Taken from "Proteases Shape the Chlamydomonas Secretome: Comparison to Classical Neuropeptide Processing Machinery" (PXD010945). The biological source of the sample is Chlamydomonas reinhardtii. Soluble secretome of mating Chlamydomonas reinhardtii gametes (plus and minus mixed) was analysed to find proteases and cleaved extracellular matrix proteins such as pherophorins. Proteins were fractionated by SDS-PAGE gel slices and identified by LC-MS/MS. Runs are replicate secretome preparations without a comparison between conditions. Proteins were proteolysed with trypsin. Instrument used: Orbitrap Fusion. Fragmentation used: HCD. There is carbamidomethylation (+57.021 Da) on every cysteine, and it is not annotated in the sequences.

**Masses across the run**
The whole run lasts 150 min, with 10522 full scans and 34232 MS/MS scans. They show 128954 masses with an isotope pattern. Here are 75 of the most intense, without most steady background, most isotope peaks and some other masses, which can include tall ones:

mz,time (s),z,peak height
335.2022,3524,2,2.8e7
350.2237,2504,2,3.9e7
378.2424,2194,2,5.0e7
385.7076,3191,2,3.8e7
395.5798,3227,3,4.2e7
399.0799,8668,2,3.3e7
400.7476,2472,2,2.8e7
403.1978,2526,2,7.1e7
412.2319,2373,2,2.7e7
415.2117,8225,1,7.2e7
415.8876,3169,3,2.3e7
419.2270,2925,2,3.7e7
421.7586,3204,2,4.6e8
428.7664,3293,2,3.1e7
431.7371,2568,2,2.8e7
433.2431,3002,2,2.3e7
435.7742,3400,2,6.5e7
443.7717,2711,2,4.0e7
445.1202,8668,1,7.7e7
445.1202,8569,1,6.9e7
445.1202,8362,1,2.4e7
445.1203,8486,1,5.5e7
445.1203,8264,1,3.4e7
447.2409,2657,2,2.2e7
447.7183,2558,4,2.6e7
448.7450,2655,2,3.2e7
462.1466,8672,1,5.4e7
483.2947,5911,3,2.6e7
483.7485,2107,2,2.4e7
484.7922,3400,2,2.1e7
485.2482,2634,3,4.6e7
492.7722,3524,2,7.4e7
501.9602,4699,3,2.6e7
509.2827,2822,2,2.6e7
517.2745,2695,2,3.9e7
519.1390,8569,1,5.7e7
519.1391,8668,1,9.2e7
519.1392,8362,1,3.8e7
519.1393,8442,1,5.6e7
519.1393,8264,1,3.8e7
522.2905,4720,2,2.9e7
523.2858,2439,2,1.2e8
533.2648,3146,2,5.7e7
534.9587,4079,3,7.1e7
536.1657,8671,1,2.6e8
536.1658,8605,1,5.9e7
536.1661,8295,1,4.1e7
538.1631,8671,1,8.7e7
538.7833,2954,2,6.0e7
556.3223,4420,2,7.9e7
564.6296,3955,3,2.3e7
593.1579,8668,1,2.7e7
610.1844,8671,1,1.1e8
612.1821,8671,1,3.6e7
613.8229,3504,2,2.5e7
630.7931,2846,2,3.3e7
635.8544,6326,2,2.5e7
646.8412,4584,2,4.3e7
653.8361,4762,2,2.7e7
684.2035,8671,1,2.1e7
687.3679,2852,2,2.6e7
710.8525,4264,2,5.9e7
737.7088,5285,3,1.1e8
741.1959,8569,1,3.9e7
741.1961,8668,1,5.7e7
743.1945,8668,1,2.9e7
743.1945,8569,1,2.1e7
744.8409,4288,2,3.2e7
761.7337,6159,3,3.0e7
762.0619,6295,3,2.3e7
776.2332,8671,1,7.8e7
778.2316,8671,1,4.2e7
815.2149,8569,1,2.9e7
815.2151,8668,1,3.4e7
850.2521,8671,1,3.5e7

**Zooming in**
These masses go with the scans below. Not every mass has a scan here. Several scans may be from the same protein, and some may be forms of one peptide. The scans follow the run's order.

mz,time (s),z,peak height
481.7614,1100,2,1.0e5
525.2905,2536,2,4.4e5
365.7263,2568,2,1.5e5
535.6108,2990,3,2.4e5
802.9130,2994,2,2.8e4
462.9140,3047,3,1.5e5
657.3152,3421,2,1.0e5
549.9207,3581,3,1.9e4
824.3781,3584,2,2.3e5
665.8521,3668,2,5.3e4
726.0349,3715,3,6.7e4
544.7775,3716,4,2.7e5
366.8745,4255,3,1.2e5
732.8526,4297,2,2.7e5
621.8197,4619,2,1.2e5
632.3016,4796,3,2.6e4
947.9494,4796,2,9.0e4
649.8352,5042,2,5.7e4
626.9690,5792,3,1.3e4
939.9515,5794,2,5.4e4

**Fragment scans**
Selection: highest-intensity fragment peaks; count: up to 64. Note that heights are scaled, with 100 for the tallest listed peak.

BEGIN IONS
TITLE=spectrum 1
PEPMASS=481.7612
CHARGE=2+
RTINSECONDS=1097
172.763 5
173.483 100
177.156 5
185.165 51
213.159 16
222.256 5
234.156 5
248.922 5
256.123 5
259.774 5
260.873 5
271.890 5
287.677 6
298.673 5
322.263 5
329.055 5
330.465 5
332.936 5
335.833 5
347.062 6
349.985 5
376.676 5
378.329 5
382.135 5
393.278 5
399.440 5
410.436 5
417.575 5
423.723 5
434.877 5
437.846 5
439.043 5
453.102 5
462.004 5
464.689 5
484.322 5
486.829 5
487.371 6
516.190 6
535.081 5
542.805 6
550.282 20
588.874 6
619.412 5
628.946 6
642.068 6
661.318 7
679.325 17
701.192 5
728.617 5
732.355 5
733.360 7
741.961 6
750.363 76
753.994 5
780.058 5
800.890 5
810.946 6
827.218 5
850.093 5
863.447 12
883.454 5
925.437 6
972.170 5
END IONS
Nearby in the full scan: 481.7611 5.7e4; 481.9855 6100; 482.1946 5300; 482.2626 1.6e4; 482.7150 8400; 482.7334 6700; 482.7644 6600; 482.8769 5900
Fragment matches:
y6+: 550.28
y7+: 679.33
y8+: 750.36
y9+: 863.45
b2+: 213.16
y7-H2O+: 661.32
y8-H2O+: 732.36
a2+: 185.17
Possible identities:
1. VLAETGGSTK, 90%

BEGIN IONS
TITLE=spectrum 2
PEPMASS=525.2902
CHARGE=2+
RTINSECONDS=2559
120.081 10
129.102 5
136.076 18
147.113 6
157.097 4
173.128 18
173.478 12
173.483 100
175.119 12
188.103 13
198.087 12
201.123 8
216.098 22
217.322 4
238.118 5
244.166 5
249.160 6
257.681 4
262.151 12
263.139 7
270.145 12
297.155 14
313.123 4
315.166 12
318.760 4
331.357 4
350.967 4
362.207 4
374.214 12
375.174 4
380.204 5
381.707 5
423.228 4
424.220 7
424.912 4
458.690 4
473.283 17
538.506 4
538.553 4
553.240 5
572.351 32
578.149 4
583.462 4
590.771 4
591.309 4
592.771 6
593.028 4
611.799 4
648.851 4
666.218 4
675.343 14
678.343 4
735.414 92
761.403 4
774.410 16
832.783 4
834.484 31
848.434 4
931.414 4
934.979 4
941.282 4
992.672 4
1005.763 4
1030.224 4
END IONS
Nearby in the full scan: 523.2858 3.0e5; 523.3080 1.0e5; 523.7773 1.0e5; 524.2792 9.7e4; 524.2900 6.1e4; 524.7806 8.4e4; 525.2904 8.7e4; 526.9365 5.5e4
Fragment matches:
y1+: 175.12
y3+: 374.21
y4+: 473.28
y5+: 572.35
y6+: 735.41
y7+: 834.48
b2+: 216.10
b3+: 315.17
b2-H2O+: 198.09
b3-H2O+: 297.16
a2+: 188.10
int. TV-CO: 173.13
int. TV: 201.12
int. VY: 263.14
int. VYV: 362.21
imm. Y: 136.08
Possible identities:
1. NTVYVVAQR, 99%

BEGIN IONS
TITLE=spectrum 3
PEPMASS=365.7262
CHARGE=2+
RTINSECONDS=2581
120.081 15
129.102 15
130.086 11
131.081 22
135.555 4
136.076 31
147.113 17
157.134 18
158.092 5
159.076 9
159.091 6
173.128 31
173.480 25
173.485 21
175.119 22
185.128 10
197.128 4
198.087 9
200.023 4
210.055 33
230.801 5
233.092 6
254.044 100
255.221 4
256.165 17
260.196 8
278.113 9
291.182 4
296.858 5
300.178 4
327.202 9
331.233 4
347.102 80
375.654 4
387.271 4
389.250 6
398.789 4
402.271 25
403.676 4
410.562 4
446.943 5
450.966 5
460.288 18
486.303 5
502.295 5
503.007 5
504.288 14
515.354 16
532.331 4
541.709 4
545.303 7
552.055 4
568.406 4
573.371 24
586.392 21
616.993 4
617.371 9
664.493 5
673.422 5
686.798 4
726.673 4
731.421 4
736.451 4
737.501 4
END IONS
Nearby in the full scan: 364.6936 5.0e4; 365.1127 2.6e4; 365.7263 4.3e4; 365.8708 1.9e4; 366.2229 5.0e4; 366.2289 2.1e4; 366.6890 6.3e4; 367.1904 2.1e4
Fragment matches:
y1+: 147.11
y2+: 260.20
y3+: 331.23
y4+: 402.27
y5+: 515.35
y6+: 586.39
y7+: 673.42
y1-H2O+: 129.10
y1-NH3+: 130.09
b3-H2O+: 198.09
Possible identities:
1. GSALAAIK, 90%

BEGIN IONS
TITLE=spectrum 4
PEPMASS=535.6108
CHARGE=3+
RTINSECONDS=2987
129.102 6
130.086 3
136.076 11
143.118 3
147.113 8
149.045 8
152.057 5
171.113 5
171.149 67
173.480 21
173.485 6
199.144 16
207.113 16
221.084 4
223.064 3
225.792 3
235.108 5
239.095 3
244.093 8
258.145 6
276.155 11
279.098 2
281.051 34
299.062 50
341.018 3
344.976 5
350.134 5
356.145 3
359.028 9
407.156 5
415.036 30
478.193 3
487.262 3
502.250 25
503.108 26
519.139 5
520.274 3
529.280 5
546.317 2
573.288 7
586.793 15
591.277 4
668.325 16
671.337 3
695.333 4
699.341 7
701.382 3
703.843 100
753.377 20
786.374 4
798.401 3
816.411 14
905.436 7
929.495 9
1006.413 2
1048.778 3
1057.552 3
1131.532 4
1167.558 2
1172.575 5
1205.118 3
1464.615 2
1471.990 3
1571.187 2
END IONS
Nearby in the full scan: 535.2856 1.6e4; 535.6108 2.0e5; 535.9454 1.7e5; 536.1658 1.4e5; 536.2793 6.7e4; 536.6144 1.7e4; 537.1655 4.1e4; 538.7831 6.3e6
Fragment matches:
y1+: 147.11
y2+: 276.16
y4+: 502.25
y5+: 573.29
y6+: 701.38
y7+: 816.41
y8+: 929.50
y9+: 1057.55
y9++: 529.28
y10+: 1172.58
y10++: 586.79
y11++: 668.33
y12++: 703.84
y13++: 753.38
b2+: 199.14
y1-H2O+: 129.10
y1-NH3+: 130.09
y2-H2O+: 258.15
y7-H2O+: 798.40
y9-H2O++: 520.27
y12-NH3++: 695.33
a2+: 171.15
int. VA-CO: 143.12
int. VA: 171.11
int. AY-CO: 207.11
int. AY: 235.11
int. DQ: 244.09
int. YD: 279.10
int. AYD: 350.13
int. PEE: 356.15
int. YDQ: 407.16
int. AYDQ: 478.19
imm. Y: 136.08
Possible identities:
1. VVAYDQIDKAPEEK, 99%

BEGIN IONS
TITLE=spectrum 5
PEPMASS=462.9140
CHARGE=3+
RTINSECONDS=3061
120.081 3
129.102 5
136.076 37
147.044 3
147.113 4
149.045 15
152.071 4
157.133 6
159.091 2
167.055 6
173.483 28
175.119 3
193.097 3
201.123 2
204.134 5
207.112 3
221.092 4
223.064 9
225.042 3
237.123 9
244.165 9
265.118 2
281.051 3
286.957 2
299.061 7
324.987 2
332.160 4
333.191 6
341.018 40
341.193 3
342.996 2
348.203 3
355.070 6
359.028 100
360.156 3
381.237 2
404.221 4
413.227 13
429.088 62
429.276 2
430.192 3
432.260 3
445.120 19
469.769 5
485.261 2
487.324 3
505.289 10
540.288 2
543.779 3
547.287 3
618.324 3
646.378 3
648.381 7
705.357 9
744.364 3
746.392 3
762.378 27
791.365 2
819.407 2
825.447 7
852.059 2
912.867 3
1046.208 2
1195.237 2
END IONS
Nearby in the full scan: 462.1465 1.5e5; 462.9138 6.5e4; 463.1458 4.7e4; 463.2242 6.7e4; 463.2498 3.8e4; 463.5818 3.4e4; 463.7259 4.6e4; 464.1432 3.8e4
Fragment matches:
y1+: 147.11
y2+: 204.13
y3+: 341.19
y7+: 825.45
y7++: 413.23
y8++: 469.77
y9++: 505.29
y1-H2O+: 129.10
b3-H2O+: 360.16
imm. Y: 136.08
Possible identities:
1. [Acetyl]-ATYALPLHHHGK, 99%
Probably co-isolated: YGSADVWK/2 at m/z 463.22, with b2+ 221.09, y2+ 333.19, y3+ 432.26, y4+ 547.29, y5+ 618.32, y6+ 705.36, y7+ 762.38

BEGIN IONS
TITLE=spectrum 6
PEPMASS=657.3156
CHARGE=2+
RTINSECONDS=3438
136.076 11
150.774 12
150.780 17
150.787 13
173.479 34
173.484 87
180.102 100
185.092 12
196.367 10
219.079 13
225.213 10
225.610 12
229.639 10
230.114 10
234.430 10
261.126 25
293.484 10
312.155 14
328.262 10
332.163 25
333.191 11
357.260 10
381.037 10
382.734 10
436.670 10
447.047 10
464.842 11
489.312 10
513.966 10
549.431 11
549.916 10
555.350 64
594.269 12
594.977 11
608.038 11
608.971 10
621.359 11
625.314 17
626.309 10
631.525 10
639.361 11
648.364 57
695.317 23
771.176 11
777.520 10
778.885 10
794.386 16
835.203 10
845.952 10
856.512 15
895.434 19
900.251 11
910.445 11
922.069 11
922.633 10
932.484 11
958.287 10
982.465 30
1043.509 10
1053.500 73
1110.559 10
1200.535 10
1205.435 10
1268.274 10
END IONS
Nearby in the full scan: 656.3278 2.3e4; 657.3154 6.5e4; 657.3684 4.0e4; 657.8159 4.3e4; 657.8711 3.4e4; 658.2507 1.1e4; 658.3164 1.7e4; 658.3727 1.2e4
Fragment matches:
y2+: 333.19
y4+: 594.27
y5+: 695.32
y6+: 794.39
y7+: 895.43
y8+: 982.47
y9+: 1053.50
y10+: 1200.54
b2+: 261.13
b3+: 332.16
parent-CH4SO++: 625.31
Possible identities:
1. IM[Oxidation]ASTVTCTWK, 99%

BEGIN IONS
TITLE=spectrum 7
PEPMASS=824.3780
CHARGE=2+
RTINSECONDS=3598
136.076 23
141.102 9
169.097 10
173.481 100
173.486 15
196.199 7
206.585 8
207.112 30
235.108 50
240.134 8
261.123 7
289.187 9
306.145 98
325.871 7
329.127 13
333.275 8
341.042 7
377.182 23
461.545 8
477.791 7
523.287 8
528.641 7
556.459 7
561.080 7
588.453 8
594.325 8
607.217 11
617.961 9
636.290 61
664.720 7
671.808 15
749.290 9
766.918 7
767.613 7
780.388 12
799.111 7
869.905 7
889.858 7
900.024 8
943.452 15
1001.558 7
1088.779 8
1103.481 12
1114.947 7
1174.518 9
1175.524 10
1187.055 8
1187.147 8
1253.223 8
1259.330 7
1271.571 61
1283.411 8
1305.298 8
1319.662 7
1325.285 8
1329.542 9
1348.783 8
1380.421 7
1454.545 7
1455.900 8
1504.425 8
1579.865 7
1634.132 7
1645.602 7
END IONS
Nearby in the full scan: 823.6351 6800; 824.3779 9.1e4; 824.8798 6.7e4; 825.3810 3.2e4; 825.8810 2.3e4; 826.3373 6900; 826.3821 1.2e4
Fragment matches:
y3+: 289.19
y5+: 523.29
y6+: 594.33
y8+: 780.39
y9+: 943.45
y10+: 1103.48
y11+: 1174.52
y12+: 1271.57
y12++: 636.29
y13++: 671.81
b2+: 235.11
b3+: 306.15
b4+: 377.18
a2+: 207.11
int. AP-CO: 141.10
int. AP: 169.10
int. AAP: 240.13
int. PAC: 329.13
int. PACYD: 607.22
imm. Y: 136.08
y11+ iso1: 1175.52
Possible identities:
1. YAAAPACYDAAYAAAK, 99%

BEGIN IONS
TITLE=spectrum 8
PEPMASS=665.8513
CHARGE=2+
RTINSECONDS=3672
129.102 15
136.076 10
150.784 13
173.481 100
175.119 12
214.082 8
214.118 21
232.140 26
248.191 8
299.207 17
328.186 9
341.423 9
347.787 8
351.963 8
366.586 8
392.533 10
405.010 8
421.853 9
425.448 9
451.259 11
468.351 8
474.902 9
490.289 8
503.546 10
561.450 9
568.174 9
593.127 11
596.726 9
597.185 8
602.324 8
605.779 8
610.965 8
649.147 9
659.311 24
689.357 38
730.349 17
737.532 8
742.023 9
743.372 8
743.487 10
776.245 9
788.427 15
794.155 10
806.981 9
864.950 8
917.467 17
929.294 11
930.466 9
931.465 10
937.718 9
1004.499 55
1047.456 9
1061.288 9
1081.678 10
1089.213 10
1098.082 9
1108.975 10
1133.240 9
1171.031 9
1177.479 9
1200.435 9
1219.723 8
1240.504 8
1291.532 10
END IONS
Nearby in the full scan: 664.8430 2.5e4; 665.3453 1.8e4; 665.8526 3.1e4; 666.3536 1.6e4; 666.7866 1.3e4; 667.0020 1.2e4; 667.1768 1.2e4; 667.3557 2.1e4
Fragment matches:
y1+: 175.12
y5+: 602.32
y6+: 689.36
y7+: 788.43
y8+: 917.47
y9+: 1004.50
b3+: 214.12
a2+: 129.10
Possible identities:
1. GVGLSEVSAEQVR, 99%

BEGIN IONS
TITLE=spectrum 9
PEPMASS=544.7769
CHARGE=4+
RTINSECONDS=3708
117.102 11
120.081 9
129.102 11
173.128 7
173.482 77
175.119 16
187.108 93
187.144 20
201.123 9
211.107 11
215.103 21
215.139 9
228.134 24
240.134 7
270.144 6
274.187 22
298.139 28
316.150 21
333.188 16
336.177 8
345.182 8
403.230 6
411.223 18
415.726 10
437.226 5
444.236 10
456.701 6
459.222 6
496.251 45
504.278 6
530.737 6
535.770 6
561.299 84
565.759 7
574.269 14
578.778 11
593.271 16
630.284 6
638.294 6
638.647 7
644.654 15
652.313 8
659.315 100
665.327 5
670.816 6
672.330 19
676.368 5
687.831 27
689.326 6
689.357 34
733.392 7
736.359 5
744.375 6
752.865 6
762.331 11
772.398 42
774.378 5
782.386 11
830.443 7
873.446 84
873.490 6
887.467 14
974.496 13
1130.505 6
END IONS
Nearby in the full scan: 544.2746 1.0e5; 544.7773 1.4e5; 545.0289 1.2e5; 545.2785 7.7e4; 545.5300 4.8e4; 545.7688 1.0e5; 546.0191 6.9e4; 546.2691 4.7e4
Fragment matches:
y1+: 175.12
y2+: 274.19
y3+: 403.23
y4+: 504.28
y5+: 561.30
y6+: 689.36
y6++: 345.18
y12++: 665.33
y14++: 782.39
b2+: 228.13
b11++: 578.78
b12++: 652.31
b13++: 687.83
b14++: 744.38
y6-NH3+: 672.33
y6-H2O++: 336.18
b2-NH3+: 211.11
imm. F: 120.08
Possible identities:
1. VQQSGLPHDHGFALQGTEVR, 99%
Probably co-isolated: DVTLYYGTR/2 at m/z 544.27, with b2+ 215.10, b3+ 316.15, y3+ 333.19, y4+ 496.25, y5+ 659.32, y6+ 772.40, y7+ 873.45

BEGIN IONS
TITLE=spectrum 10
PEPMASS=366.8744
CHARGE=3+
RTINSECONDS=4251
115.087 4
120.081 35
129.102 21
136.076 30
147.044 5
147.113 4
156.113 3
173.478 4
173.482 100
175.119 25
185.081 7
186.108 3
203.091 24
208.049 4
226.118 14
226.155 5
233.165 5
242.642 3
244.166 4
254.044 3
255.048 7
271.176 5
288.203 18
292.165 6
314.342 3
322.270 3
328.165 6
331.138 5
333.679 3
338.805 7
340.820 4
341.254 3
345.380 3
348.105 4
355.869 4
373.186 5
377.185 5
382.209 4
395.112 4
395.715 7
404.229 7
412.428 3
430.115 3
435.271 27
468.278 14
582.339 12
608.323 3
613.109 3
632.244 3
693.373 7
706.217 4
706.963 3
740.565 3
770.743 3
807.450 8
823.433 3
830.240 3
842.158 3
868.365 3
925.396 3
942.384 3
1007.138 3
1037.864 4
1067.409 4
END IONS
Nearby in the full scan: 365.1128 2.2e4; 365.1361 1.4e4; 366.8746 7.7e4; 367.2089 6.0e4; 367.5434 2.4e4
Fragment matches:
y1+: 175.12
y2+: 288.20
y3+: 435.27
y4+: 582.34
y6+: 807.45
y6++: 404.23
y7++: 468.28
b2+: 292.17
y2-NH3+: 271.18
y5-NH3+: 693.37
y6-NH3++: 395.72
b3-H2O++: 186.11
int. PQF: 373.19
imm. F: 120.08
imm. Y: 136.08
Possible identities:
1. YKPQFFIR, 99%

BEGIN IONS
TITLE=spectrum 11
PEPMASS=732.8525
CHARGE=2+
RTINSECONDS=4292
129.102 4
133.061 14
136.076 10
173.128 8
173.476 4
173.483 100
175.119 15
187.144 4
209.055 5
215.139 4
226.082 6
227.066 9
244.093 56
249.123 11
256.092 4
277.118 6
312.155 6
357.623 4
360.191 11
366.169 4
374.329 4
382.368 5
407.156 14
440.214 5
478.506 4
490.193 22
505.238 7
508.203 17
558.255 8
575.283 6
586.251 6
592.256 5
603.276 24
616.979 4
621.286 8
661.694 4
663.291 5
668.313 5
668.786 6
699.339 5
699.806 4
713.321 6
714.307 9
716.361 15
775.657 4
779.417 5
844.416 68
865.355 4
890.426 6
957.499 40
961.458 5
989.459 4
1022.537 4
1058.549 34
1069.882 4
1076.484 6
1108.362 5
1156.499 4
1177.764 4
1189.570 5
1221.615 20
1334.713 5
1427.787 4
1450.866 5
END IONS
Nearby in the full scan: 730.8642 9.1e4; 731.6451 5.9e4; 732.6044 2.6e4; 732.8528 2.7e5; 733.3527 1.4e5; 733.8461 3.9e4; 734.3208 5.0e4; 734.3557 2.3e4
Fragment matches:
y1+: 175.12
y4+: 505.24
y6++: 366.17
y7+: 844.42
y8+: 957.50
y9+: 1058.55
y10+: 1221.62
b2+: 244.09
b3+: 407.16
b4+: 508.20
b5+: 621.29
y6-H2O+: 713.32
y6-NH3+: 714.31
b2-H2O+: 226.08
b2-NH3+: 227.07
b4-H2O+: 490.19
b5-H2O+: 603.28
b6-H2O+: 716.36
int. TL-CO: 187.14
int. TL: 215.14
imm. Y: 136.08
Possible identities:
1. DQYTLLPETNDR, 99%

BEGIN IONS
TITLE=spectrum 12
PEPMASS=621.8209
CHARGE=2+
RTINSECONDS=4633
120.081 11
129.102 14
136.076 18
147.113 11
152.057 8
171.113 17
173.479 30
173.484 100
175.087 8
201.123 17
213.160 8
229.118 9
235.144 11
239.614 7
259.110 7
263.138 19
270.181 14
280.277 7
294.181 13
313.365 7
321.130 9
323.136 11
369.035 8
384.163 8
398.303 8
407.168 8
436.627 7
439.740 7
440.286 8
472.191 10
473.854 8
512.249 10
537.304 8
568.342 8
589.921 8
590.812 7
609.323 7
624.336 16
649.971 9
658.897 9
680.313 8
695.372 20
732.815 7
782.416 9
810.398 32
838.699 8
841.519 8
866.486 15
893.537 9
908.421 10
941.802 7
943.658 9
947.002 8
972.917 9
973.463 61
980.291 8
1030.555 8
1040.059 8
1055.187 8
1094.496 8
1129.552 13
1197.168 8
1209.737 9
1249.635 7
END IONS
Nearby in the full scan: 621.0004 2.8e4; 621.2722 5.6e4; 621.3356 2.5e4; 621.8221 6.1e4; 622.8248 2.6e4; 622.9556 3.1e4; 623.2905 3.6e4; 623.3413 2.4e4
Fragment matches:
y1+: 147.11
y2+: 294.18
y5+: 537.30
y6+: 624.34
y7+: 695.37
y8+: 810.40
y9+: 973.46
y11+: 1129.55
b2+: 171.11
b3+: 270.18
y1-H2O+: 129.10
imm. F: 120.08
imm. Y: 136.08
Possible identities:
1. LGVYDASSGVFK, 99%

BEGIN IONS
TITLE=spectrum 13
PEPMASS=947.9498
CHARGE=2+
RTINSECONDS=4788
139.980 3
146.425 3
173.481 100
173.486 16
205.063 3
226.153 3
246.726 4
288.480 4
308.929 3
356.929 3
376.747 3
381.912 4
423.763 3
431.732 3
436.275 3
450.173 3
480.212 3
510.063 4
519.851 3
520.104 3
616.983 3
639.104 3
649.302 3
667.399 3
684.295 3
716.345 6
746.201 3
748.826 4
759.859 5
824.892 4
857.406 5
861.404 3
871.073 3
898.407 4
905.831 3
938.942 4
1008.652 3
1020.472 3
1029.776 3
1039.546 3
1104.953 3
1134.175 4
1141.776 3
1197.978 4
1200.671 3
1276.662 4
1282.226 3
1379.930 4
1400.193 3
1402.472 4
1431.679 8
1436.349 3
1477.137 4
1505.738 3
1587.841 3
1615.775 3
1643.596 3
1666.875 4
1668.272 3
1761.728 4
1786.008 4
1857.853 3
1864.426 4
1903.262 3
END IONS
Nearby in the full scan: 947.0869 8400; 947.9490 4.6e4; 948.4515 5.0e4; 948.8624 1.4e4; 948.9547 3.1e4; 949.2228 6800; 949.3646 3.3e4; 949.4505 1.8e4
Fragment matches:
y4+: 480.21
y7+: 857.41
y8+: 1020.47
y12+: 1431.68
y12++: 716.35
y13++: 759.86
parent-H2O++: 938.94
Possible identities:
1. GGVYSPSVQYTLYDM[Oxidation]AK, 90%

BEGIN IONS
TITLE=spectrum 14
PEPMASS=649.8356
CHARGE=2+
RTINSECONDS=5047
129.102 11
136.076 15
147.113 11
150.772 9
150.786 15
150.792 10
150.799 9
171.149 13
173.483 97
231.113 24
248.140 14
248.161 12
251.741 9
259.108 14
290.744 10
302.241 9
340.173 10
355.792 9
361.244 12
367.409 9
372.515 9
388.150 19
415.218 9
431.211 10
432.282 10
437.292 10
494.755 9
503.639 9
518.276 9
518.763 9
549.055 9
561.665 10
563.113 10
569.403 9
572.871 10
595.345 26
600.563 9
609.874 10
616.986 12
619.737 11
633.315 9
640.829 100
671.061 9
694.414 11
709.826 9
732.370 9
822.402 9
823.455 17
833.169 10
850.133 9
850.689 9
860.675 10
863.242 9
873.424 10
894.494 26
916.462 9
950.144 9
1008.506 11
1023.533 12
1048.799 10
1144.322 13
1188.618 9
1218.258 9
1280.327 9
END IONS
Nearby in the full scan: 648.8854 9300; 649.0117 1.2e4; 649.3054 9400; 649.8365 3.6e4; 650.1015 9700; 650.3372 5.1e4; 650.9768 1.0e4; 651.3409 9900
Fragment matches:
y1+: 147.11
y2+: 248.16
y3+: 361.24
y4+: 432.28
y5+: 595.35
y6+: 694.41
y7+: 823.46
y8+: 894.49
y9+: 1023.53
y1-H2O+: 129.10
b2-NH3+: 259.11
b3-NH3+: 388.15
a2+: 248.14
parent-H2O++: 640.83
imm. Y: 136.08
Possible identities:
1. QFEAEVYALTK, 99%

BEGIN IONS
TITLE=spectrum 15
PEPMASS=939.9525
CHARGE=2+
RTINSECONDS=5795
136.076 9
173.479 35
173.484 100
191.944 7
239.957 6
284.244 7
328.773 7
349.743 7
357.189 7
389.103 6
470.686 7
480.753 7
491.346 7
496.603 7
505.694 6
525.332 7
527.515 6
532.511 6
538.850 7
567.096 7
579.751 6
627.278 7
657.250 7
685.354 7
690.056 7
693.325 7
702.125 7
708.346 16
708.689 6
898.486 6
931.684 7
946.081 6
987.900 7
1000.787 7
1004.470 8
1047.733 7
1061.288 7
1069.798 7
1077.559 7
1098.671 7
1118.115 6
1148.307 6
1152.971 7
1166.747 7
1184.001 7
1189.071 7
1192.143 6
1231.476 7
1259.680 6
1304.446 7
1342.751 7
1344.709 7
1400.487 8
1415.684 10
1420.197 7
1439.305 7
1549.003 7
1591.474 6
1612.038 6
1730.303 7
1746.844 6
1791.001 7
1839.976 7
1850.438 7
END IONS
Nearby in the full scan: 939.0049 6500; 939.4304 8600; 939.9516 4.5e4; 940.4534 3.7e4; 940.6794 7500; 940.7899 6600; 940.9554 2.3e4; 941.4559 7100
Fragment matches:
y5+: 627.28
y8+: 1004.47
y12++: 708.35
b13+: 1415.68
y15-H2O+: 1746.84
imm. Y: 136.08
Possible identities:
1. GGVYSPSVQYTLYDMAK, 90%

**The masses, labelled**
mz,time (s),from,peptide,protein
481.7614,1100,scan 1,VLAETGGSTK,Elongation factor Tu (A0A2K3DML6)
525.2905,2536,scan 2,NTVYVVAQR,Uricase (A0A2K3D311)
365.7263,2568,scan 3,GSALAAIK,Elongation factor Tu (A0A2K3DML6)
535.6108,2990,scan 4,VVAYDQIDKAPEEK,Elongation factor Tu (A0A2K3DML6)
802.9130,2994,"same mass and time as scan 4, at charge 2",VVAYDQIDKAPEEK,Elongation factor Tu (A0A2K3DML6)
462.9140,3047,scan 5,[Acetyl]-ATYALPLHHHGK,Uricase (A0A2K3D311)
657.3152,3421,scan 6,IM[Oxidation]ASTVTCTWK,Uricase (A0A2K3D311)
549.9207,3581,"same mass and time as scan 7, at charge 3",YAAAPACYDAAYAAAK,Uricase (A0A2K3D311)
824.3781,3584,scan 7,YAAAPACYDAAYAAAK,Uricase (A0A2K3D311)
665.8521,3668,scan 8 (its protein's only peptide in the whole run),GVGLSEVSAEQVR,NADP-dependent oxidoreductase domain-containing protein (A0A2K3D7G5) (rests on one peptide)
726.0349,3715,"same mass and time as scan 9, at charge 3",VQQSGLPHDHGFALQGTEVR,Uricase (A0A2K3D311)
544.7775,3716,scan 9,VQQSGLPHDHGFALQGTEVR,Uricase (A0A2K3D311)
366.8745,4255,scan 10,YKPQFFIR,Elongation factor Tu (A0A2K3DML6)
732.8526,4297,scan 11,DQYTLLPETNDR,Uricase (A0A2K3D311)
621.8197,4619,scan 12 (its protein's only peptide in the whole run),LGVYDASSGVFK,Amine oxidase domain-containing protein (A0A2K3DS80) (rests on one peptide)
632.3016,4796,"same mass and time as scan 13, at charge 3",GGVYSPSVQYTLYDM[Oxidation]AK,Uricase (A0A2K3D311)
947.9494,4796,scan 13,GGVYSPSVQYTLYDM[Oxidation]AK,Uricase (A0A2K3D311)
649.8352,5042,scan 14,QFEAEVYALTK,Elongation factor Tu (A0A2K3DML6)
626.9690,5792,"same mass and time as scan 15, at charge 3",GGVYSPSVQYTLYDMAK,Uricase (A0A2K3D311)
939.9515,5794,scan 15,GGVYSPSVQYTLYDMAK,Uricase (A0A2K3D311)

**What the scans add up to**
- Scans 1, 3, 4, 10 and 14: 5 peptides of Elongation factor Tu (CHLRE_06g259150v5, A0A2K3DML6). These scans cover residues 82-105, 221-228, 355-365 and 378-385 of its 445 residues.
- Scans 2, 5, 6, 7, 9, 11, 13 and 15: 7 peptides of Uricase (CHLRE_12g504950v5, A0A2K3D311). These scans cover residues 2-13, 63-71, 111-130, 167-205 and 218-234 of its 295 residues.